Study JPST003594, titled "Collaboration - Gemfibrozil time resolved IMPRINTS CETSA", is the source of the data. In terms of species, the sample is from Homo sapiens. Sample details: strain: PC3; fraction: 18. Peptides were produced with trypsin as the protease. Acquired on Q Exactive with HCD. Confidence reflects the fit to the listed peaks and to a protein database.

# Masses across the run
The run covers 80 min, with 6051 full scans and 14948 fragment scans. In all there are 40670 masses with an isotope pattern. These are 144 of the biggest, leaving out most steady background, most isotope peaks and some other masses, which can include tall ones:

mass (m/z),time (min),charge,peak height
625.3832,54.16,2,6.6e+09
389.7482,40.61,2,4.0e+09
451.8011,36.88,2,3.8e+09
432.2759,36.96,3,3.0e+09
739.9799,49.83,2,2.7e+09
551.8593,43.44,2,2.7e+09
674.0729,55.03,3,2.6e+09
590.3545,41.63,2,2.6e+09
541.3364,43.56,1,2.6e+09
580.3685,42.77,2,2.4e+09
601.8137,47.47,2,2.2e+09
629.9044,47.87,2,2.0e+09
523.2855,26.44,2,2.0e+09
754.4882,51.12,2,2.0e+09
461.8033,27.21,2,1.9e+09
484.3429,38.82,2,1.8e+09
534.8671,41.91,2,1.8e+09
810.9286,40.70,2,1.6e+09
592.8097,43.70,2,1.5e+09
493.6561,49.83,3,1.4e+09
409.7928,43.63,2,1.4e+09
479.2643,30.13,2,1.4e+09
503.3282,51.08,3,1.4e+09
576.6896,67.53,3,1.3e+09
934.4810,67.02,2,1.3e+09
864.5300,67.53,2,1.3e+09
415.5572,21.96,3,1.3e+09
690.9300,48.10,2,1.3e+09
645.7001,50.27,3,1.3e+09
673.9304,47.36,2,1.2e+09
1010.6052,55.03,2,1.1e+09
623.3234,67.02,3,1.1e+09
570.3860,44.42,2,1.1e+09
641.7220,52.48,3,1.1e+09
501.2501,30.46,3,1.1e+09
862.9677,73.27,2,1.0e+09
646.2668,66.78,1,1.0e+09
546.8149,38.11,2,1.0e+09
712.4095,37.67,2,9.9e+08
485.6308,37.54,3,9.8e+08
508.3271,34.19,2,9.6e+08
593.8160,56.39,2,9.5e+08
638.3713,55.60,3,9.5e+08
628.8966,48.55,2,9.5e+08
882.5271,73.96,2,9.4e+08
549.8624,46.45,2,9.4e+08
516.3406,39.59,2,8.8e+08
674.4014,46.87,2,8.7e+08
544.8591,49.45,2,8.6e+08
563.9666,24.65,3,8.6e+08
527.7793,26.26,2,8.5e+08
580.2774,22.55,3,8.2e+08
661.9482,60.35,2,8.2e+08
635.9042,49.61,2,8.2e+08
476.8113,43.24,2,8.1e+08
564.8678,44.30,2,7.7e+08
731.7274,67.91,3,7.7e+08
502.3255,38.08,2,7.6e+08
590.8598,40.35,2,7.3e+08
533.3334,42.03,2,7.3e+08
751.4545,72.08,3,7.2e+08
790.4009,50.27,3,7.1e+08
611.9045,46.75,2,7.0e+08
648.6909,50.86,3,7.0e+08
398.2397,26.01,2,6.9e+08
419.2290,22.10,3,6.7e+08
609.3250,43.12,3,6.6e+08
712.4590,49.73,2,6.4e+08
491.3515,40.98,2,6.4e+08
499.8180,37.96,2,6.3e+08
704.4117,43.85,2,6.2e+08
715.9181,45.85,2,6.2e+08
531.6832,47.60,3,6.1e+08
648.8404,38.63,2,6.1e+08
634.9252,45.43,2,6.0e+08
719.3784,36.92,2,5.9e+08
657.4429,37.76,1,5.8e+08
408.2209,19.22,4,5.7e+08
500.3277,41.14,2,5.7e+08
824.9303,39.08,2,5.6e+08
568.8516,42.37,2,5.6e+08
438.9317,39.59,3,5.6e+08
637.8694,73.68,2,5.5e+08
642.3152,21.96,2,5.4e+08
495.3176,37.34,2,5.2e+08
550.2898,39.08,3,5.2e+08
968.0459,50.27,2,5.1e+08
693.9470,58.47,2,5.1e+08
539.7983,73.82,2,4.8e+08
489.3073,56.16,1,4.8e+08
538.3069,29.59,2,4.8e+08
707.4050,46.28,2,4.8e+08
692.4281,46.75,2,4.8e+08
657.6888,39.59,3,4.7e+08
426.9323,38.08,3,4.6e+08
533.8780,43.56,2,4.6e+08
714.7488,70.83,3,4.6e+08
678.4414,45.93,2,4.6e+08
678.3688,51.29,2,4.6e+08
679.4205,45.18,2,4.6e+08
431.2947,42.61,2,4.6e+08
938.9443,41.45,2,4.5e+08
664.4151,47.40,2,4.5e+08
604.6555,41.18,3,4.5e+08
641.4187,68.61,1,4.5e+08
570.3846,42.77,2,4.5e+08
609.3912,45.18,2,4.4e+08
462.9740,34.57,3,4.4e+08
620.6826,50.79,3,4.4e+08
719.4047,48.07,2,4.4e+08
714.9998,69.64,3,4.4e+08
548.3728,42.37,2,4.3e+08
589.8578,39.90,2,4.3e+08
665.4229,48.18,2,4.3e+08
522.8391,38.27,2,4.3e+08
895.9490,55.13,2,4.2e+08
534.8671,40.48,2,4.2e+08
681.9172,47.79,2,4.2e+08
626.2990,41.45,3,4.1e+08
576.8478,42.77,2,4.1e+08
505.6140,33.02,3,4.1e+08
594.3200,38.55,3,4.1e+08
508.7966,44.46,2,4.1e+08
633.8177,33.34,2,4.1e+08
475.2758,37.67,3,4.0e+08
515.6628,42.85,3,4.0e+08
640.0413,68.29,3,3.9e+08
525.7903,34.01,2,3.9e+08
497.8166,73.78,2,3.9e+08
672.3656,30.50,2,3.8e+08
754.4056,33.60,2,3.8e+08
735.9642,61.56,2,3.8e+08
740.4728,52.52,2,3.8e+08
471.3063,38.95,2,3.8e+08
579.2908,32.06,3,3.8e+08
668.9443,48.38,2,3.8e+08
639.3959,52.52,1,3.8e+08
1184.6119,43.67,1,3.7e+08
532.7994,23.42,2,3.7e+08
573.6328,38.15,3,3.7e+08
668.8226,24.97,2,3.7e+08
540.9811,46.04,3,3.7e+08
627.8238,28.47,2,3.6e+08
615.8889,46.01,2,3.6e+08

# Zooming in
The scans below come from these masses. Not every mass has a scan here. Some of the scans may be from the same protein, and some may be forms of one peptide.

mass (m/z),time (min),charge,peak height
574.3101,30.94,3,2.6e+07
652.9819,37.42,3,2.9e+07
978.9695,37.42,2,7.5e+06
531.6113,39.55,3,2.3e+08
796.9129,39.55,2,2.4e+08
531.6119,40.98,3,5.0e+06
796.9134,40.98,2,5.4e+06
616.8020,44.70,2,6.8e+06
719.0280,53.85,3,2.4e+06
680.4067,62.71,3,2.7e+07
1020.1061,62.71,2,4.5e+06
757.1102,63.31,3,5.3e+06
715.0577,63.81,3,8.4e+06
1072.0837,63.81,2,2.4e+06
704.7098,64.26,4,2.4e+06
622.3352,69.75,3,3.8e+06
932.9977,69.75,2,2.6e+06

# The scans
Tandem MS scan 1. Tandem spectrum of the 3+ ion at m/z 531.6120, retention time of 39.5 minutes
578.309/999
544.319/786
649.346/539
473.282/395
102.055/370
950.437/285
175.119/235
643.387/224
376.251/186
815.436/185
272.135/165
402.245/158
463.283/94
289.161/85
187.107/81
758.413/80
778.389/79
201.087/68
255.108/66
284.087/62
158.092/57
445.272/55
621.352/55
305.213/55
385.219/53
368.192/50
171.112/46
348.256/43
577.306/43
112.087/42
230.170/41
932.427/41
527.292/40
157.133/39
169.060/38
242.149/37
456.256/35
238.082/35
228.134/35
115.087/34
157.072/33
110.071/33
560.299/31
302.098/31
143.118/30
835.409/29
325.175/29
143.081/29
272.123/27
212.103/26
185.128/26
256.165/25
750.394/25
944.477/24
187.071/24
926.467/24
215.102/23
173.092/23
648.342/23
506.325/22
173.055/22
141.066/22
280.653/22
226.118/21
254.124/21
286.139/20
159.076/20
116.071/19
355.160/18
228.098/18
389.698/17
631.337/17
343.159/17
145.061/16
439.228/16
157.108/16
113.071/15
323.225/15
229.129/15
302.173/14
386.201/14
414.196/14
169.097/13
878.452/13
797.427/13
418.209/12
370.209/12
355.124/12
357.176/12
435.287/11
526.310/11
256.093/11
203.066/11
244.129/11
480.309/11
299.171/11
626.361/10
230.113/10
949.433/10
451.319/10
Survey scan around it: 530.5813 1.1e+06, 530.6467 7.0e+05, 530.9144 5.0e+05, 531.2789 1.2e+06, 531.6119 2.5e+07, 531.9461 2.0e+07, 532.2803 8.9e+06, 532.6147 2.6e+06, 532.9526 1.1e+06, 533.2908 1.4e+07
Plausible peptides: {"(+304.21)-ASDAEGDVAALNR": 0.99}
From: Isoform 2 of Tropomyosin alpha-4 chain (TPM4, P67936-2)
Interpreted peaks:
imm E: 102.055
imm R-NH3: 112.087
internal AA-CO: 115.087
internal AA: 143.081
internal VA-CO: 143.118
internal GD-CO: 145.061
y_1-H2O: 157.108
internal AL-CO: 157.133
y_1-NH3: 158.092
internal DA-CO: 159.076
internal VA: 171.112
internal GD: 173.055
internal AE-CO: 173.092
y_1: 175.119
internal AL: 185.128
internal DA: 187.071
internal DV-CO: 187.107
internal AE: 201.087
internal SD: 203.066
internal DV: 215.102
internal LN: 228.134
internal VAA: 242.149
internal AAL: 256.165
internal GDV: 272.123
y_2-NH3: 272.135
internal EGD-H2O: 284.087
internal DVA: 286.139
y_2: 289.161
internal ALN: 299.171
internal EGD: 302.098
cleaved tag: 305.213
internal GDVA: 343.159
a_1: 348.256
internal DVAA: 357.176
internal AALN: 370.209
b_1: 376.251
y_3-NH3: 385.219
y_3: 402.245
a_2: 435.287
b_2-H2O: 445.272
y_4-NH3: 456.256
b_2: 463.283
y_4: 473.282
y_5-NH3: 527.292
y_5: 544.319
b_3-H2O: 560.299
b_3: 578.309
a_4: 621.352
y_6-NH3: 626.361
b_4-H2O: 631.337
y_6: 643.387
b_4: 649.346
a_5: 750.394
y_7: 758.413
b_5: 778.389
y_8-H2O: 797.427
y_8: 815.436
b_6: 835.409
y_9-H2O: 926.467
b_7-H2O: 932.427
y_9: 944.477
b_7: 950.437

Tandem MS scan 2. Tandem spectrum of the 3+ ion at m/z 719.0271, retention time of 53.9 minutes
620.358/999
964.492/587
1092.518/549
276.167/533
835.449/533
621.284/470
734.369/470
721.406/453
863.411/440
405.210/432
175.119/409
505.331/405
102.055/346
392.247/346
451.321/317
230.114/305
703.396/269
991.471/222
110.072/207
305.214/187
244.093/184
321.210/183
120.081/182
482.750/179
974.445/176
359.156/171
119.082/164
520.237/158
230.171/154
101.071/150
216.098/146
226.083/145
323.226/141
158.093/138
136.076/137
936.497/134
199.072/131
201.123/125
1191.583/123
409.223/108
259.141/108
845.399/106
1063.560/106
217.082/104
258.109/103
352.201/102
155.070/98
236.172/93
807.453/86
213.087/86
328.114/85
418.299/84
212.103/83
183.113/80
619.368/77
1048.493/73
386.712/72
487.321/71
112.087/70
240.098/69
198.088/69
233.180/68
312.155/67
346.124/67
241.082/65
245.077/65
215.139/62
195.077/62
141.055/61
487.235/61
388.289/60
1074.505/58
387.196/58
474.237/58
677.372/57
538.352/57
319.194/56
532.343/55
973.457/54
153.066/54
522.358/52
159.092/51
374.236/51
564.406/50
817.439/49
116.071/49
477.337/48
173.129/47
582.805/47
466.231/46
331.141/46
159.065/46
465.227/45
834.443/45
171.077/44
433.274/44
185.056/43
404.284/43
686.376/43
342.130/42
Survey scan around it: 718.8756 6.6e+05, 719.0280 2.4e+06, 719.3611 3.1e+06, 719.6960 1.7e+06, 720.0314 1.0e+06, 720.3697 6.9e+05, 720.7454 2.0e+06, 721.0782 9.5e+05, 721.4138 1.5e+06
Plausible peptides: {"(+304.21)-SLDTNEVTQEITDETR": 0.99}
From: Mitogen-activated protein kinase kinase kinase kinase 2 (MAP4K2, Q12851)
Interpreted peaks:
imm Q: 101.071
imm E: 102.055
imm R-NH3: 112.087
y_1-NH3: 158.093
internal VT-CO: 173.129
y_1: 175.119
internal VT-H2O: 183.113
internal TN-H2O: 198.088
internal DT-H2O: 199.072
internal VT: 201.123
internal TQ-H2O: 212.103
internal IT: 215.139
internal TN: 216.098
internal DT: 217.082
internal NE-H2O: 226.083
internal TQ: 230.114
internal QE-H2O: 240.098
internal NE: 244.093
internal DE: 245.077
internal QE: 258.109
y_2-NH3: 259.141
y_2: 276.167
cleaved tag: 305.214
internal TDE-H2O: 328.114
internal TDE: 346.124
internal TQE: 359.156
y_3-H2O: 387.196
b_1: 392.247
y_3: 405.210
a_2: 477.337
y_8-H2O^2: 487.235
b_2-H2O: 487.321
b_2: 505.331
y_4: 520.237
b_3: 620.358
y_5: 621.284
b_4-H2O: 703.396
b_4: 721.406
y_6: 734.369
a_5: 807.453
b_5-H2O: 817.439
b_5: 835.449
y_7-H2O: 845.399
y_7: 863.411
a_6: 936.497
b_6: 964.492
y_8-H2O: 973.457
y_8-NH3: 974.445
y_8: 991.471
b_7: 1063.560
y_9-H2O: 1074.505
y_9: 1092.518
y_10: 1191.583

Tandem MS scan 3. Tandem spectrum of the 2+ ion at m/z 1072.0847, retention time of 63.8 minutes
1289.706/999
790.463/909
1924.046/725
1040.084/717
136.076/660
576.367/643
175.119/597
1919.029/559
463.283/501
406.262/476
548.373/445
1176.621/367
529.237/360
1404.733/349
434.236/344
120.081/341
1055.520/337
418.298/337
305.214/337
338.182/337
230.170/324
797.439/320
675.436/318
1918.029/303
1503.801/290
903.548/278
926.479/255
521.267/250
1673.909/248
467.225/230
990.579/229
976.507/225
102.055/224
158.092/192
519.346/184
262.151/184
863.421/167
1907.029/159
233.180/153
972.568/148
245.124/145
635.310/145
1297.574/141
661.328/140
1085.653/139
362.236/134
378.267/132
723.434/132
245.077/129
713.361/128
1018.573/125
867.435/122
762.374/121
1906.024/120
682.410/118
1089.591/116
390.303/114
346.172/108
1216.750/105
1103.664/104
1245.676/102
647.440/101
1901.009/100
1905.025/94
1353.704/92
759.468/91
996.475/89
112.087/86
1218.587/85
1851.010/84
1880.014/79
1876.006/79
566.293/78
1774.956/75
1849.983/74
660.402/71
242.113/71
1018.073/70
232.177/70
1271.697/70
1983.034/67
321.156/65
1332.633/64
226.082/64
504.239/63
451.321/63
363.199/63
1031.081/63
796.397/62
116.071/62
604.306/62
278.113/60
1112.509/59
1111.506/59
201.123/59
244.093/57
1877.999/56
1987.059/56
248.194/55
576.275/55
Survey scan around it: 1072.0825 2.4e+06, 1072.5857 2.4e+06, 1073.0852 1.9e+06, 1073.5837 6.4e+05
Plausible peptides: {"(+304.21)-TGIVDISILTTGM(+15.99)SATSR": 0.99}
From: DNA replication licensing factor MCM4 (MCM4, P33991)
Interpreted peaks:
imm R-NH3: 112.087
y_1-NH3: 158.092
y_1: 175.119
y_2-NH3: 245.124
y_2: 262.151
cleaved tag: 305.214
y_3-NH3: 346.172
y_3: 363.199
a_1: 378.267
b_1: 406.262
y_4: 434.236
b_2: 463.283
y_5-NH3: 504.239
y_5: 521.267
a_3: 548.373
b_3: 576.367
y_6-CH4SO: 604.306
a_4: 647.440
y_7-CH4SO: 661.328
b_4: 675.436
y_8-CH4SO: 762.374
b_5: 790.463
y_9-CH4SO: 863.421
b_6: 903.548
b_7-H2O: 972.568
y_10-CH4SO: 976.507
b_7: 990.579
precursor-CH4SO^2: 1040.084
b_8-H2O: 1085.653
y_11-CH4SO: 1089.591
b_8: 1103.664
y_12-CH4SO: 1176.621
b_9: 1216.750
y_13-CH4SO: 1289.706
y_13: 1353.704
y_14-CH4SO: 1404.733
y_15-CH4SO: 1503.801
y_17-CH4SO: 1673.909

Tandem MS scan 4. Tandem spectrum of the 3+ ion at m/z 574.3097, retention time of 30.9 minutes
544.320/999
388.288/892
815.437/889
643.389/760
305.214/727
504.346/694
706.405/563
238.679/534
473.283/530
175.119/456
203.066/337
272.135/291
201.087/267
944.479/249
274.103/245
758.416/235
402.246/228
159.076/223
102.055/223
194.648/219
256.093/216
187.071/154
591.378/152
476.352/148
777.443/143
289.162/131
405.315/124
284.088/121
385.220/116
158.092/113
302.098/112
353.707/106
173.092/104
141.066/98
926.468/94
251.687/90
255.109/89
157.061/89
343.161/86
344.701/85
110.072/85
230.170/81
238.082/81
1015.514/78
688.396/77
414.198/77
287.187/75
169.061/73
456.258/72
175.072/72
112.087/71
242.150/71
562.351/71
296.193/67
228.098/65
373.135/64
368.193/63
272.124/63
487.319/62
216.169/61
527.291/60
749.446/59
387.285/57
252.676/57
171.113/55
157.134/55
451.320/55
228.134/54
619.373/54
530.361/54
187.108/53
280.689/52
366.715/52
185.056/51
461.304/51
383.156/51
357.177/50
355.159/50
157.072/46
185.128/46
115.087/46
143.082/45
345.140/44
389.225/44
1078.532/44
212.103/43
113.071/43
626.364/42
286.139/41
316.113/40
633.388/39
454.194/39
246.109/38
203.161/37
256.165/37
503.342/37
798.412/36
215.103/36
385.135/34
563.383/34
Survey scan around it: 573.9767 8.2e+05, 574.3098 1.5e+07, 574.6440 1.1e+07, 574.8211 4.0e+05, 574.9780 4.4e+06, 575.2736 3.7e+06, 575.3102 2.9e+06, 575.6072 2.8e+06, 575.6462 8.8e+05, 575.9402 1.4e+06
Compared with scan 1, this peptide measures about 128.09 Da heavier. Shared peaks include scan 1's y_2, y_3, y_4, y_5, y_6, y_7, y_8 and y_9. Moved by the same mass: that scan's b_1 to 504.346 (b_2 here), b_2 to 591.378 (b_3 here), b_3 to 706.405 (b_4 here), b_4 to 777.443 (b_5 here), b_7 to 1078.532 (b_8 here).
Plausible peptides: {"(+304.21)-KASDAEGDVAALNR": 0.55, "K(+304.21)ASDAEGDVAALNR": 0.40}
From: Isoform 2 of Tropomyosin alpha-4 chain (TPM4, P67936-2)
Interpreted peaks, taking the likeliest candidate:
imm E: 102.055
imm R-NH3: 112.087
internal AA-CO: 115.087
internal AS-H2O: 141.066
internal AA: 143.082
internal AL-CO: 157.134
y_1-NH3: 158.092
internal AS: 159.076
internal VA: 171.113
internal AE-CO: 173.092
internal SD-CO: 175.072
y_1: 175.119
internal SD-H2O: 185.056
internal AL: 185.128
internal DA: 187.071
internal DV-CO: 187.108
internal AE: 201.087
internal SD: 203.066
internal DV: 215.103
internal LN: 228.134
internal VAA: 242.150
b_2^2: 252.676
internal ASD-H2O: 256.093
internal AAL: 256.165
internal GDV: 272.124
y_2-NH3: 272.135
internal ASD: 274.103
internal EGD-H2O: 284.088
internal DVA: 286.139
b_3-H2O^2: 287.187
y_2: 289.162
b_3^2: 296.193
internal EGD: 302.098
cleaved tag: 305.214
internal DAE: 316.113
internal GDVA: 343.161
b_4-H2O^2: 344.701
internal ASDA: 345.140
b_4^2: 353.707
internal DVAA: 357.177
internal DAEG: 373.135
y_3-NH3: 385.220
b_5^2: 389.225
y_3: 402.246
a_1: 405.315
y_4-NH3: 456.258
y_4: 473.283
a_2: 476.352
b_2-NH3: 487.319
b_2: 504.346
y_5-NH3: 527.291
y_5: 544.320
a_3: 563.383
b_3: 591.378
y_6-NH3: 626.364
y_6: 643.389
b_4-H2O: 688.396
b_4: 706.405
a_5: 749.446
y_7: 758.416
b_5: 777.443
y_8-NH3: 798.412
y_8: 815.437
y_9-H2O: 926.468
y_9: 944.479
y_10: 1015.514
b_8: 1078.532

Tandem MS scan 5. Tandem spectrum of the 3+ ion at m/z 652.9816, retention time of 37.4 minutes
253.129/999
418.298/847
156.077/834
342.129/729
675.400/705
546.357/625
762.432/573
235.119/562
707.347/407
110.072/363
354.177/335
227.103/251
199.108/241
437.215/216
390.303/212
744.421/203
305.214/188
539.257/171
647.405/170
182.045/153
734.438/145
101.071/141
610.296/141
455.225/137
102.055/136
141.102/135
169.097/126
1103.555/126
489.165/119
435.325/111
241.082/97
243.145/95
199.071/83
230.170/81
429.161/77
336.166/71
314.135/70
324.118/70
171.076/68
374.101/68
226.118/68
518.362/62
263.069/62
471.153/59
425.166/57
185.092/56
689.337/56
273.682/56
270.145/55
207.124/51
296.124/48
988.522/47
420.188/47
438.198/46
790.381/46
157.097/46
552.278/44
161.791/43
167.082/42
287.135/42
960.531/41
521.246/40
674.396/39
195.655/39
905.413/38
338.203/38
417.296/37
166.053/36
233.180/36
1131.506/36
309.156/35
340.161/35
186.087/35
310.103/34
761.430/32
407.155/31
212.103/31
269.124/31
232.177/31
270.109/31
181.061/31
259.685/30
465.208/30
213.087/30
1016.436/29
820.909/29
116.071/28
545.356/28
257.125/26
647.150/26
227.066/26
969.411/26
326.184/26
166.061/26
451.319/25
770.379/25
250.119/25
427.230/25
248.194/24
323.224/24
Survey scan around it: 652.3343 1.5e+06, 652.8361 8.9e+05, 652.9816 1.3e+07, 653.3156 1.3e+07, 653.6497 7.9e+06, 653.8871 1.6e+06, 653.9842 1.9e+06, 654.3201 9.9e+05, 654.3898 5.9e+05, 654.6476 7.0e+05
Plausible peptides: {"(+304.21)-LQESPEDM(+15.99)PAGQTPH": 0.99}
From: DNA replication licensing factor MCM4 (MCM4, P33991)
Interpreted peaks:
imm Q: 101.071
imm E: 102.055
imm H: 110.072
internal PA-CO: 141.102
y_1: 156.077
internal SP-CO: 157.097
internal SP-H2O: 167.082
internal PA: 169.097
internal SP: 185.092
internal GQ: 186.087
internal TP: 199.108
internal PAG: 226.118
internal PE: 227.103
y_2-H2O: 235.119
y_2: 253.129
internal AGQ: 257.125
internal DM(+15.99): 263.069
internal GQT-H2O: 269.124
internal GQT: 287.135
internal ESP-H2O: 296.124
cleaved tag: 305.214
internal ESP: 314.135
internal PED-H2O: 324.118
y_3-H2O: 336.166
internal PED: 342.129
y_3: 354.177
a_1: 390.303
b_1: 418.298
internal SPED: 429.161
internal PAGQT: 455.225
y_4-NH3: 465.208
internal PEDM(+15.99): 489.165
a_2: 518.362
y_5-H2O: 521.246
y_5: 539.257
b_2: 546.357
internal PAGQTP: 552.278
y_6: 610.296
a_3: 647.405
b_3: 675.400
y_7-H2O: 689.337
y_7: 707.347
a_4: 734.438
b_4-H2O: 744.421
b_4: 762.432
y_8-CH4SO: 790.381
y_9-CH4SO: 905.413
a_6: 960.531
y_9: 969.411
b_6: 988.522
b_7: 1103.555
y_11-CH4SO: 1131.506

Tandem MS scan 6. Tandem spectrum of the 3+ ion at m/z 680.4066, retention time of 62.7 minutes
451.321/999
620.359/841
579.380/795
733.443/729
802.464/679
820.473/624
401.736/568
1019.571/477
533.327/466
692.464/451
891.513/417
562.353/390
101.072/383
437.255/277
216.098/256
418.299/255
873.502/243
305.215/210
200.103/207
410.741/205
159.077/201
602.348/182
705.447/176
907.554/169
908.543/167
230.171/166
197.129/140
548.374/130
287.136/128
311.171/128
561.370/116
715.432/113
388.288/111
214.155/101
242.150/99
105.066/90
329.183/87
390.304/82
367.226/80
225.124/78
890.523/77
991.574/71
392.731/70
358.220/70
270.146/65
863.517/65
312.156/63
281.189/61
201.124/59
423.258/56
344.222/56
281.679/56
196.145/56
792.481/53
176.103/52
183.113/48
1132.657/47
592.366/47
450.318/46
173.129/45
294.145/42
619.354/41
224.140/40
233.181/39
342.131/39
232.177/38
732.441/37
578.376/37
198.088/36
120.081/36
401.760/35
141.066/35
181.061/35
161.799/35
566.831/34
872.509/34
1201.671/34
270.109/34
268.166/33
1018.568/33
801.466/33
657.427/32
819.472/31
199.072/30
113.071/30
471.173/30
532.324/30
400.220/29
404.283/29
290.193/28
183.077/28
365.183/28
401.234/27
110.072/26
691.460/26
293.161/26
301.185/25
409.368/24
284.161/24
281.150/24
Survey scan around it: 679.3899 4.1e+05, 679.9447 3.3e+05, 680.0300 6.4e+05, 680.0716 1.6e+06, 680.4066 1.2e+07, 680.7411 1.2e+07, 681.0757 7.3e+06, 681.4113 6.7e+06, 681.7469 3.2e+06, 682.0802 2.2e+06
Plausible peptides: {"(+304.21)-IDSLSAQLSQLQK(+304.21)": 0.99}
From: Prelamin-A/C (LMNA, P02545)
Interpreted peaks:
imm Q: 101.072
internal SA-H2O: 141.066
internal SA: 159.077
internal SL-CO: 173.129
internal SL-H2O: 183.113
internal SQ-H2O: 198.088
internal AQ: 200.103
internal SL: 201.124
internal QL-CO: 214.155
internal SQ: 216.098
internal QL: 242.150
y_2-NH3^2: 281.679
internal SAQ: 287.136
y_2^2: 290.193
cleaved tag: 305.215
internal QLS-H2O: 311.171
internal QLS: 329.183
a_1: 390.304
internal LSAQ: 400.220
b_1: 418.299
y_1: 451.321
b_2: 533.327
y_2-H2O: 561.370
y_2-NH3: 562.353
y_2: 579.380
a_3: 592.366
b_3-H2O: 602.348
b_3: 620.359
y_3: 692.464
a_4: 705.447
b_4-H2O: 715.432
b_4: 733.443
a_5: 792.481
b_5-H2O: 802.464
b_5: 820.473
a_6: 863.517
b_6-H2O: 873.502
y_5-NH3: 890.523
b_6: 891.513
y_5: 907.554
a_7: 991.574
b_7: 1019.571
b_8: 1132.657
b_9-H2O: 1201.671

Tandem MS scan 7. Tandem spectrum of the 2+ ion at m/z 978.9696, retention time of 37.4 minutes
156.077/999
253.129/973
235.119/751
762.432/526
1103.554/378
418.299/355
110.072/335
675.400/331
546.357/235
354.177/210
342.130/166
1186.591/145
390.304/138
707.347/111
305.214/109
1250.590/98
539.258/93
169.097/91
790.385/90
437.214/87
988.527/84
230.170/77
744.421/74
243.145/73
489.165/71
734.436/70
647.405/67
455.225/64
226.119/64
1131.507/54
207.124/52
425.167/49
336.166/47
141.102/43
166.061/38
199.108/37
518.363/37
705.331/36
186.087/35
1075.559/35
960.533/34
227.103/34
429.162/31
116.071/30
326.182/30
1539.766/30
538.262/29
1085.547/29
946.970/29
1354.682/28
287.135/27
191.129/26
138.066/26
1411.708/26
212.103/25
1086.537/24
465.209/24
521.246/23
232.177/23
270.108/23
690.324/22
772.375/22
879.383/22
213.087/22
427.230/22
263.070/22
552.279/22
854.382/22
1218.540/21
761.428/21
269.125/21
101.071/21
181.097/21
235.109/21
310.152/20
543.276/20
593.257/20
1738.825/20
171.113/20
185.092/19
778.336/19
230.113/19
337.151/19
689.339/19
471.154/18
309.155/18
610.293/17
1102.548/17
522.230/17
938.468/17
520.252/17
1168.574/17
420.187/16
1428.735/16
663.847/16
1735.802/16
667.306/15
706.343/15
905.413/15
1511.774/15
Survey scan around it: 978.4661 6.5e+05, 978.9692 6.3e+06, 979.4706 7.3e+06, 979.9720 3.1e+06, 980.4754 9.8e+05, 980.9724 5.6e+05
The same neutral mass as scan 5, at another charge and at about the same time. Shared peaks include that scan's b_6, b_7, y_1, y_2, y_3, y_5, y_6 and y_7.
Plausible peptides: {"(+304.21)-LQESPEDM(+15.99)PAGQTPH": 0.99}
From: DNA replication licensing factor MCM4 (MCM4, P33991)
Interpreted peaks:
imm Q: 101.071
imm H: 110.072
y_1-H2O: 138.066
internal PA-CO: 141.102
y_1: 156.077
internal PA: 169.097
internal TP-CO: 171.113
internal TP-H2O: 181.097
internal SP: 185.092
internal GQ: 186.087
internal TP: 199.108
internal QT-H2O: 212.103
internal PAG: 226.119
internal PE: 227.103
internal QT: 230.113
y_2-H2O: 235.119
y_2: 253.129
internal DM(+15.99): 263.070
internal GQT-H2O: 269.125
internal GQT: 287.135
cleaved tag: 305.214
y_3-H2O: 336.166
internal PED: 342.130
y_3: 354.177
a_1: 390.304
b_1: 418.299
internal SPED: 429.162
internal PAGQT: 455.225
y_4-NH3: 465.209
internal PEDM(+15.99): 489.165
a_2: 518.363
y_5-H2O: 521.246
y_5-NH3: 522.230
y_5: 539.258
b_2: 546.357
internal PAGQTP: 552.279
y_6: 610.293
a_3: 647.405
b_3: 675.400
y_7-H2O: 689.339
y_7-NH3: 690.324
y_7: 707.347
a_4: 734.436
b_4-H2O: 744.421
b_4: 762.432
y_8-CH4SO: 790.385
y_8: 854.382
y_9-CH4SO: 905.413
precursor-CH4SO^2: 946.970
a_6: 960.533
b_6: 988.527
a_7: 1075.559
b_7-H2O: 1085.547
b_7-NH3: 1086.537
b_7: 1103.554
y_11-CH4SO: 1131.507
b_8-CH4SO: 1186.591
y_12-CH4SO: 1218.540
b_8: 1250.590
b_10-CH4SO: 1354.682
b_11-CH4SO: 1411.708
b_12-CH4SO: 1539.766

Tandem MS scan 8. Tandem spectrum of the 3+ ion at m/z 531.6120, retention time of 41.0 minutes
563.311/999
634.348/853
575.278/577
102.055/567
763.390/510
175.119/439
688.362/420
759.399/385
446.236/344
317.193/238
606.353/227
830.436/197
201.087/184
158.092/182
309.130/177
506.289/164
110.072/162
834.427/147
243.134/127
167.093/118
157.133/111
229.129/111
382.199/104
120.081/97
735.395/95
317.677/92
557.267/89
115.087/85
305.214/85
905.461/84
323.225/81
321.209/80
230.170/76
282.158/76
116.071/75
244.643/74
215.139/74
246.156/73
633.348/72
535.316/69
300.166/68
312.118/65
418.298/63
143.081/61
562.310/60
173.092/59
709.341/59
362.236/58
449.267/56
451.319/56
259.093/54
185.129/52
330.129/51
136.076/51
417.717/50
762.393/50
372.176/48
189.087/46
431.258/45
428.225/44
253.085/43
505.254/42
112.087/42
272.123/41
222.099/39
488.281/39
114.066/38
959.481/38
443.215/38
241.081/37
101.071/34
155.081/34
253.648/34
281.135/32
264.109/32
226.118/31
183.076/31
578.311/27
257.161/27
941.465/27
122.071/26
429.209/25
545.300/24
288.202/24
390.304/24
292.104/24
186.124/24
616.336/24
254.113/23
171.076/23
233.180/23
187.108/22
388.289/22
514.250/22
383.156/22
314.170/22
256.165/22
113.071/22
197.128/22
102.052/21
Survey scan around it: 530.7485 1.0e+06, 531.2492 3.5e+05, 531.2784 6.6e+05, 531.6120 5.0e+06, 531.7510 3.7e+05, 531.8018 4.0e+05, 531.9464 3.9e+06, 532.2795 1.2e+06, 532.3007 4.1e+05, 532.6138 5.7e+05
Plausible peptides: {"(+304.21)-GSGGAEAALEEAAR": 0.99}
From: Metallo-beta-lactamase domain-containing protein 1 (MBLAC1, A4D2B0)
Interpreted peaks:
imm E: 102.055
imm R-NH3: 112.087
internal AA-CO: 115.087
internal AA: 143.081
internal AL-CO: 157.133
y_1-NH3: 158.092
internal AE-CO: 173.092
y_1: 175.119
internal AE-H2O: 183.076
internal AL: 185.129
internal AE: 201.087
internal LE-CO: 215.139
y_2-NH3: 229.129
internal EE-H2O: 241.081
internal LE: 243.134
y_2: 246.156
internal AEA-H2O: 254.113
internal AAL: 256.165
internal EE: 259.093
internal AEA: 272.123
y_3-NH3: 300.166
cleaved tag: 305.214
internal EEA-H2O: 312.118
internal ALE: 314.170
y_3: 317.193
internal EEA: 330.129
b_1: 362.236
internal LEE: 372.176
y_4-H2O: 428.225
y_4-NH3: 429.209
b_2-H2O: 431.258
internal ALEE: 443.215
y_4: 446.236
b_2: 449.267
b_3-H2O: 488.281
b_3: 506.289
a_4: 535.316
b_4-H2O: 545.300
y_5-H2O: 557.267
b_4: 563.311
y_5: 575.278
a_5: 606.353
b_5-H2O: 616.336
b_5: 634.348
y_6: 688.362
a_6: 735.395
y_7: 759.399
b_6: 763.390
y_8: 830.436
b_7: 834.427
b_8: 905.461
y_9-H2O: 941.465
y_9: 959.481

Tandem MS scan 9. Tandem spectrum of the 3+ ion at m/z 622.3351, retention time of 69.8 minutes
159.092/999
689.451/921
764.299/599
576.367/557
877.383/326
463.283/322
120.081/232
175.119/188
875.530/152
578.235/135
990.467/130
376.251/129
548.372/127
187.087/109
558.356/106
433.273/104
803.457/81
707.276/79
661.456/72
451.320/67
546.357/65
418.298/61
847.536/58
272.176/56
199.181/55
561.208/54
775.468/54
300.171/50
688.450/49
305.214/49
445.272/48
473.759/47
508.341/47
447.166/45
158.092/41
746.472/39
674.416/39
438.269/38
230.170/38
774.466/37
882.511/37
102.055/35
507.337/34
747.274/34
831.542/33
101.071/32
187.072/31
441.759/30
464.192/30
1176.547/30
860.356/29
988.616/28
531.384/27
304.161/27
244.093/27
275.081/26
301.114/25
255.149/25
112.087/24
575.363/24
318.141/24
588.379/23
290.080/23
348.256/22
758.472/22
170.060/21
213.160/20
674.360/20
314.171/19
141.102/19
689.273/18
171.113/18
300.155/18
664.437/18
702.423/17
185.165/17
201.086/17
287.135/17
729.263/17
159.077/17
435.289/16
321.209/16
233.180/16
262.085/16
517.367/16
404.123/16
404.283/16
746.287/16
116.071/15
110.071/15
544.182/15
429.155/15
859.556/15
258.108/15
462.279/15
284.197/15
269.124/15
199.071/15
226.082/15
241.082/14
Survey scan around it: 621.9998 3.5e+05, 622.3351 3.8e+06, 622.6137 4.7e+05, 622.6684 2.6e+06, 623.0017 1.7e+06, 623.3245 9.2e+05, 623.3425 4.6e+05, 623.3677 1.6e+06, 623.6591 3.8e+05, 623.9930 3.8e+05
Plausible peptides: {"(+304.21)-ASILWLIGENC(+57.02)ER": 0.99}
From: AP-3 complex subunit beta-1 (AP3B1, O00203)
Interpreted peaks:
imm E: 102.055
imm R-NH3: 112.087
y_1-NH3: 158.092
internal GE-CO: 159.077
imm W: 159.092
internal IG: 171.113
y_1: 175.119
internal GE: 187.072
internal EN-H2O: 226.082
internal EN: 244.093
internal C(+57.02)E-CO: 262.085
internal LW-CO: 272.176
internal NC(+57.02): 275.081
internal LIG: 284.197
y_2-NH3: 287.135
internal C(+57.02)E: 290.080
internal IGE: 300.155
internal LW: 300.171
internal GEN: 301.114
y_2: 304.161
cleaved tag: 305.214
a_1: 348.256
b_1: 376.251
internal ENC(+57.02): 404.123
a_2: 435.289
b_2-H2O: 445.272
y_3-NH3: 447.166
b_2: 463.283
y_3: 464.192
a_3: 548.372
b_3-H2O: 558.356
y_4-NH3: 561.208
b_3: 576.367
y_4: 578.235
a_4: 661.456
y_5-H2O: 689.273
b_4: 689.451
y_5: 707.276
y_6-H2O: 746.287
y_6-NH3: 747.274
y_6: 764.299
a_5: 847.536
y_7-NH3: 860.356
b_5: 875.530
y_7: 877.383
b_6: 988.616
y_8: 990.467
y_9: 1176.547

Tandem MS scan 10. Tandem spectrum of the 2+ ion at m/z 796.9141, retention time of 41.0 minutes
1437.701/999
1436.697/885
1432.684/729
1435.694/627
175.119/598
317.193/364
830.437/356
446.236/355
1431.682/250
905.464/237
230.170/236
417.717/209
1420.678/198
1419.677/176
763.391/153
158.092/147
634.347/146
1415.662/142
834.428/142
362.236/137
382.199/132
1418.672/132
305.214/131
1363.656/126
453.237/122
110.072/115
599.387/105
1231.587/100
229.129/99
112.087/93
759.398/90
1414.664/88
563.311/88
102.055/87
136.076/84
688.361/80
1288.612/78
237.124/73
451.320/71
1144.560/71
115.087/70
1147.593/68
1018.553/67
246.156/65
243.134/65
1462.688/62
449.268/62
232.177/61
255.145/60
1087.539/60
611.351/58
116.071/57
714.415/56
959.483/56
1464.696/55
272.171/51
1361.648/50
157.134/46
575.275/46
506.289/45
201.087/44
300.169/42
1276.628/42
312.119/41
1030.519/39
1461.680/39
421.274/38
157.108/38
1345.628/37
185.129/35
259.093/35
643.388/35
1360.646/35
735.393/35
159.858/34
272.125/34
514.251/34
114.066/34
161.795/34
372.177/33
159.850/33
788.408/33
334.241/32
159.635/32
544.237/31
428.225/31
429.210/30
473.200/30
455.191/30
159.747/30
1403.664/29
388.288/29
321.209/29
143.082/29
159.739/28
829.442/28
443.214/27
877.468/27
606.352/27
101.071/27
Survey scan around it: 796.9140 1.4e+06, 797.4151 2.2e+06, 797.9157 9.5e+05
Same neutral mass as scan 8, in a different charge state and at about the same time. The peaks in common include that scan's y_2, y_3, y_4, y_5, y_6, y_7, y_8 and y_9.
Plausible peptides: {"(+304.21)-GSGGAEAALEEAAR": 0.99}
From: Metallo-beta-lactamase domain-containing protein 1 (MBLAC1, A4D2B0)
Interpreted peaks:
imm E: 102.055
imm R-NH3: 112.087
y_1-H2O: 157.108
y_1-NH3: 158.092
y_1: 175.119
y_2-NH3: 229.129
y_2: 246.156
internal AEA: 272.125
y_3-NH3: 300.169
cleaved tag: 305.214
y_3: 317.193
a_1: 334.241
b_1: 362.236
internal LEE: 372.177
a_2: 421.274
y_4-H2O: 428.225
y_4-NH3: 429.210
internal ALEE: 443.214
y_4: 446.236
b_2: 449.268
b_3: 506.289
b_4: 563.311
y_5: 575.275
a_5: 606.352
b_5: 634.347
y_6: 688.361
a_6: 735.393
y_7: 759.398
b_6: 763.391
precursor-NH3^2: 788.408
y_8: 830.437
b_7: 834.428
a_8: 877.468
b_8: 905.464
y_9: 959.483
b_9: 1018.553
y_10: 1030.519
y_11: 1087.539
y_12: 1144.560
b_10: 1147.593
y_13: 1231.587
b_11: 1276.628

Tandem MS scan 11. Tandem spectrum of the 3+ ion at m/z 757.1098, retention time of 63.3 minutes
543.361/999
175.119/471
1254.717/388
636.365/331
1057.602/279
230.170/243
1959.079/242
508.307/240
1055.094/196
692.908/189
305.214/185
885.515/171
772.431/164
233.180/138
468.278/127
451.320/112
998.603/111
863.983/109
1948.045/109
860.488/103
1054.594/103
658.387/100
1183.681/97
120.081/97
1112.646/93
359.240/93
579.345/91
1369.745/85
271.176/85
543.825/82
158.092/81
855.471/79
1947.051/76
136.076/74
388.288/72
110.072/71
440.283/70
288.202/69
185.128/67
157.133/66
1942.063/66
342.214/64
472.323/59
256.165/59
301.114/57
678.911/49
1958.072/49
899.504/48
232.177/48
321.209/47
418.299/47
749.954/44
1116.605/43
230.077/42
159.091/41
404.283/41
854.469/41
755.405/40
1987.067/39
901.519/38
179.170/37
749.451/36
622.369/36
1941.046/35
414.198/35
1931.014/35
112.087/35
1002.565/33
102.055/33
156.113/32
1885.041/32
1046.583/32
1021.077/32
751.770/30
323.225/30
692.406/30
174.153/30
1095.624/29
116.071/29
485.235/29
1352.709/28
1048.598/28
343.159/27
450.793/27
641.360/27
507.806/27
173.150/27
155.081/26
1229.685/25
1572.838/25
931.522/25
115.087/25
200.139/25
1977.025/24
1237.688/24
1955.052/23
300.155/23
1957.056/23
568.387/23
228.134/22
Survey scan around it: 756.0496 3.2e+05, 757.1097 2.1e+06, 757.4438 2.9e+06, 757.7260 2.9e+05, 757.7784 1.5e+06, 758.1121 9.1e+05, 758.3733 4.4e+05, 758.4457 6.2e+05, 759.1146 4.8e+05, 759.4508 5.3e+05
Plausible peptides: {"(+304.21)-YK(+304.21)DAANLLNDALAIR": 0.99}
From: Kinesin light chain 1 (KLC1, Q07866)
Interpreted peaks:
imm R-NH3: 112.087
imm Y: 136.076
internal AL-CO: 157.133
y_1-NH3: 158.092
y_1: 175.119
internal AL: 185.128
internal NL-CO: 200.139
internal NL: 228.134
internal ND: 230.077
internal ALA: 256.165
y_2-NH3: 271.176
y_2: 288.202
internal DAL: 300.155
internal NDA: 301.114
cleaved tag: 305.214
y_3-NH3: 342.214
internal LND: 343.159
y_3: 359.240
internal LNDA: 414.198
a_1: 440.283
b_2^2: 450.793
b_1: 468.278
y_4: 472.323
b_3^2: 508.307
y_5: 543.361
b_4^2: 543.825
b_5^2: 579.345
b_6^2: 636.365
y_6-NH3: 641.360
y_6: 658.387
b_7^2: 692.908
b_8^2: 749.451
b_8^2+i: 749.954
y_7-NH3: 755.405
y_7: 772.431
b_10-NH3^2: 855.471
b_10^2: 863.983
y_8: 885.515
b_11^2: 899.504
y_14^2: 901.519
y_9: 998.603
y_10-NH3: 1095.624
y_10: 1112.646
y_11: 1183.681
y_12-NH3: 1237.688
y_12: 1254.717
y_13-NH3: 1352.709
y_13: 1369.745

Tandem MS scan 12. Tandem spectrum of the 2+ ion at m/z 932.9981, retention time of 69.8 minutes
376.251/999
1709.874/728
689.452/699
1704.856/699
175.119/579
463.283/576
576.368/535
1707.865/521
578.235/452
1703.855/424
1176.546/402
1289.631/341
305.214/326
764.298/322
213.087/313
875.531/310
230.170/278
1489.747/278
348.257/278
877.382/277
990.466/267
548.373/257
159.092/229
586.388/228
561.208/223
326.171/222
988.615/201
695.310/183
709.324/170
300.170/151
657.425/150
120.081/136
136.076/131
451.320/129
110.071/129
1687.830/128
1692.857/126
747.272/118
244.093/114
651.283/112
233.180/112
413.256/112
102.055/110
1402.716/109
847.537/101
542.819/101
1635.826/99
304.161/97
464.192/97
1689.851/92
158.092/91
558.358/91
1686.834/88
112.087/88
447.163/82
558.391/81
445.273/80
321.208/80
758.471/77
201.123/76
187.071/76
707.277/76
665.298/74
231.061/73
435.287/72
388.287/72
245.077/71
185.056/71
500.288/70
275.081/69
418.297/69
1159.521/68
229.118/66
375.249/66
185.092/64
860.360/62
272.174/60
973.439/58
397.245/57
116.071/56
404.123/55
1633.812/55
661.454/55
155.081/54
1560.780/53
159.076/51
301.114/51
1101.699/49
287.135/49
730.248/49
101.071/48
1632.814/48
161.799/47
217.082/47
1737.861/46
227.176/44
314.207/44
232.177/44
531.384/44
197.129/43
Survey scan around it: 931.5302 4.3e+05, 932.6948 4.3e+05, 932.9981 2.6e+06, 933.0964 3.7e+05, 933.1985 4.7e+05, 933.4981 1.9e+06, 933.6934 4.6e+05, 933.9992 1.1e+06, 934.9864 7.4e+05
Same neutral mass as scan 9, in a different charge state and at about the same time. Shared peaks include that scan's y_2, y_3, y_4, y_5, y_6, y_7, y_8 and y_9.
Plausible peptides: {"(+304.21)-ASILWLIGENC(+57.02)ER": 0.99}
From: AP-3 complex subunit beta-1 (AP3B1, O00203)
Interpreted peaks:
imm E: 102.055
imm R-NH3: 112.087
y_1-NH3: 158.092
internal GE-CO: 159.076
imm W: 159.092
y_1: 175.119
internal GE: 187.071
internal SI: 201.123
internal IL: 227.176
internal EN: 244.093
internal LW-CO: 272.174
internal NC(+57.02): 275.081
y_2-NH3: 287.135
internal LW: 300.170
internal GEN: 301.114
y_2: 304.161
cleaved tag: 305.214
internal SIL: 314.207
a_1: 348.257
b_1: 376.251
internal ENC(+57.02): 404.123
internal ILW: 413.256
a_2: 435.287
b_2-H2O: 445.273
y_3-NH3: 447.163
b_2: 463.283
y_3: 464.192
internal SILW: 500.288
a_3: 548.373
b_3-H2O: 558.358
y_4-NH3: 561.208
b_3: 576.368
y_4: 578.235
a_4: 661.454
b_4: 689.452
y_5: 707.277
y_6-NH3: 747.272
y_6: 764.298
a_5: 847.537
y_7-NH3: 860.360
b_5: 875.531
y_7: 877.382
y_8-NH3: 973.439
b_6: 988.615
y_8: 990.466
b_7: 1101.699
y_9-NH3: 1159.521
y_9: 1176.546
y_10: 1289.631
y_11: 1402.716
y_12: 1489.747

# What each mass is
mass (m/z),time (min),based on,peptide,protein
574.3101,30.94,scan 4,(+304.21)-KASDAEGDVAALNR (site uncertain),TPM4
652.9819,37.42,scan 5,(+304.21)-LQESPEDM(+15.99)PAGQTPH,MCM4
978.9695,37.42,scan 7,(+304.21)-LQESPEDM(+15.99)PAGQTPH,MCM4
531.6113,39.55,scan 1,(+304.21)-ASDAEGDVAALNR,TPM4
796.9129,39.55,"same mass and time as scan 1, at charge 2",(+304.21)-ASDAEGDVAALNR,TPM4
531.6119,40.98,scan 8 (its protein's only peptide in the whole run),(+304.21)-GSGGAEAALEEAAR,MBLAC1 (rests on one peptide)
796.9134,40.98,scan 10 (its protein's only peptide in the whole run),(+304.21)-GSGGAEAALEEAAR,MBLAC1 (rests on one peptide)
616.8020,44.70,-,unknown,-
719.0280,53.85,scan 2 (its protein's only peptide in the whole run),(+304.21)-SLDTNEVTQEITDETR,MAP4K2 (rests on one peptide)
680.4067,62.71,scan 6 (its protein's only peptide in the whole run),(+304.21)-IDSLSAQLSQLQK(+304.21),LMNA (rests on one peptide)
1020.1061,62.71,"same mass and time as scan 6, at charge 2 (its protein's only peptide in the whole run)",(+304.21)-IDSLSAQLSQLQK(+304.21),LMNA (rests on one peptide)
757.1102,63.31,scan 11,(+304.21)-YK(+304.21)DAANLLNDALAIR,KLC1
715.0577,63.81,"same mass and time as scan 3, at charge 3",(+304.21)-TGIVDISILTTGM(+15.99)SATSR,MCM4
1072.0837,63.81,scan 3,(+304.21)-TGIVDISILTTGM(+15.99)SATSR,MCM4
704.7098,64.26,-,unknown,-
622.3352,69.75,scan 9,(+304.21)-ASILWLIGENC(+57.02)ER,AP3B1
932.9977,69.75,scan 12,(+304.21)-ASILWLIGENC(+57.02)ER,AP3B1

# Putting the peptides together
- Scans 1 and 4: 2 peptides of Isoform 2 of Tropomyosin alpha-4 chain (TPM4, P67936-2). These scans cover residues 77-90 of its 284 residues.
- Scans 3, 5 and 7: 2 peptides of DNA replication licensing factor MCM4 (MCM4, P33991). These scans cover residues 354-368 and 778-795 of its 863 residues.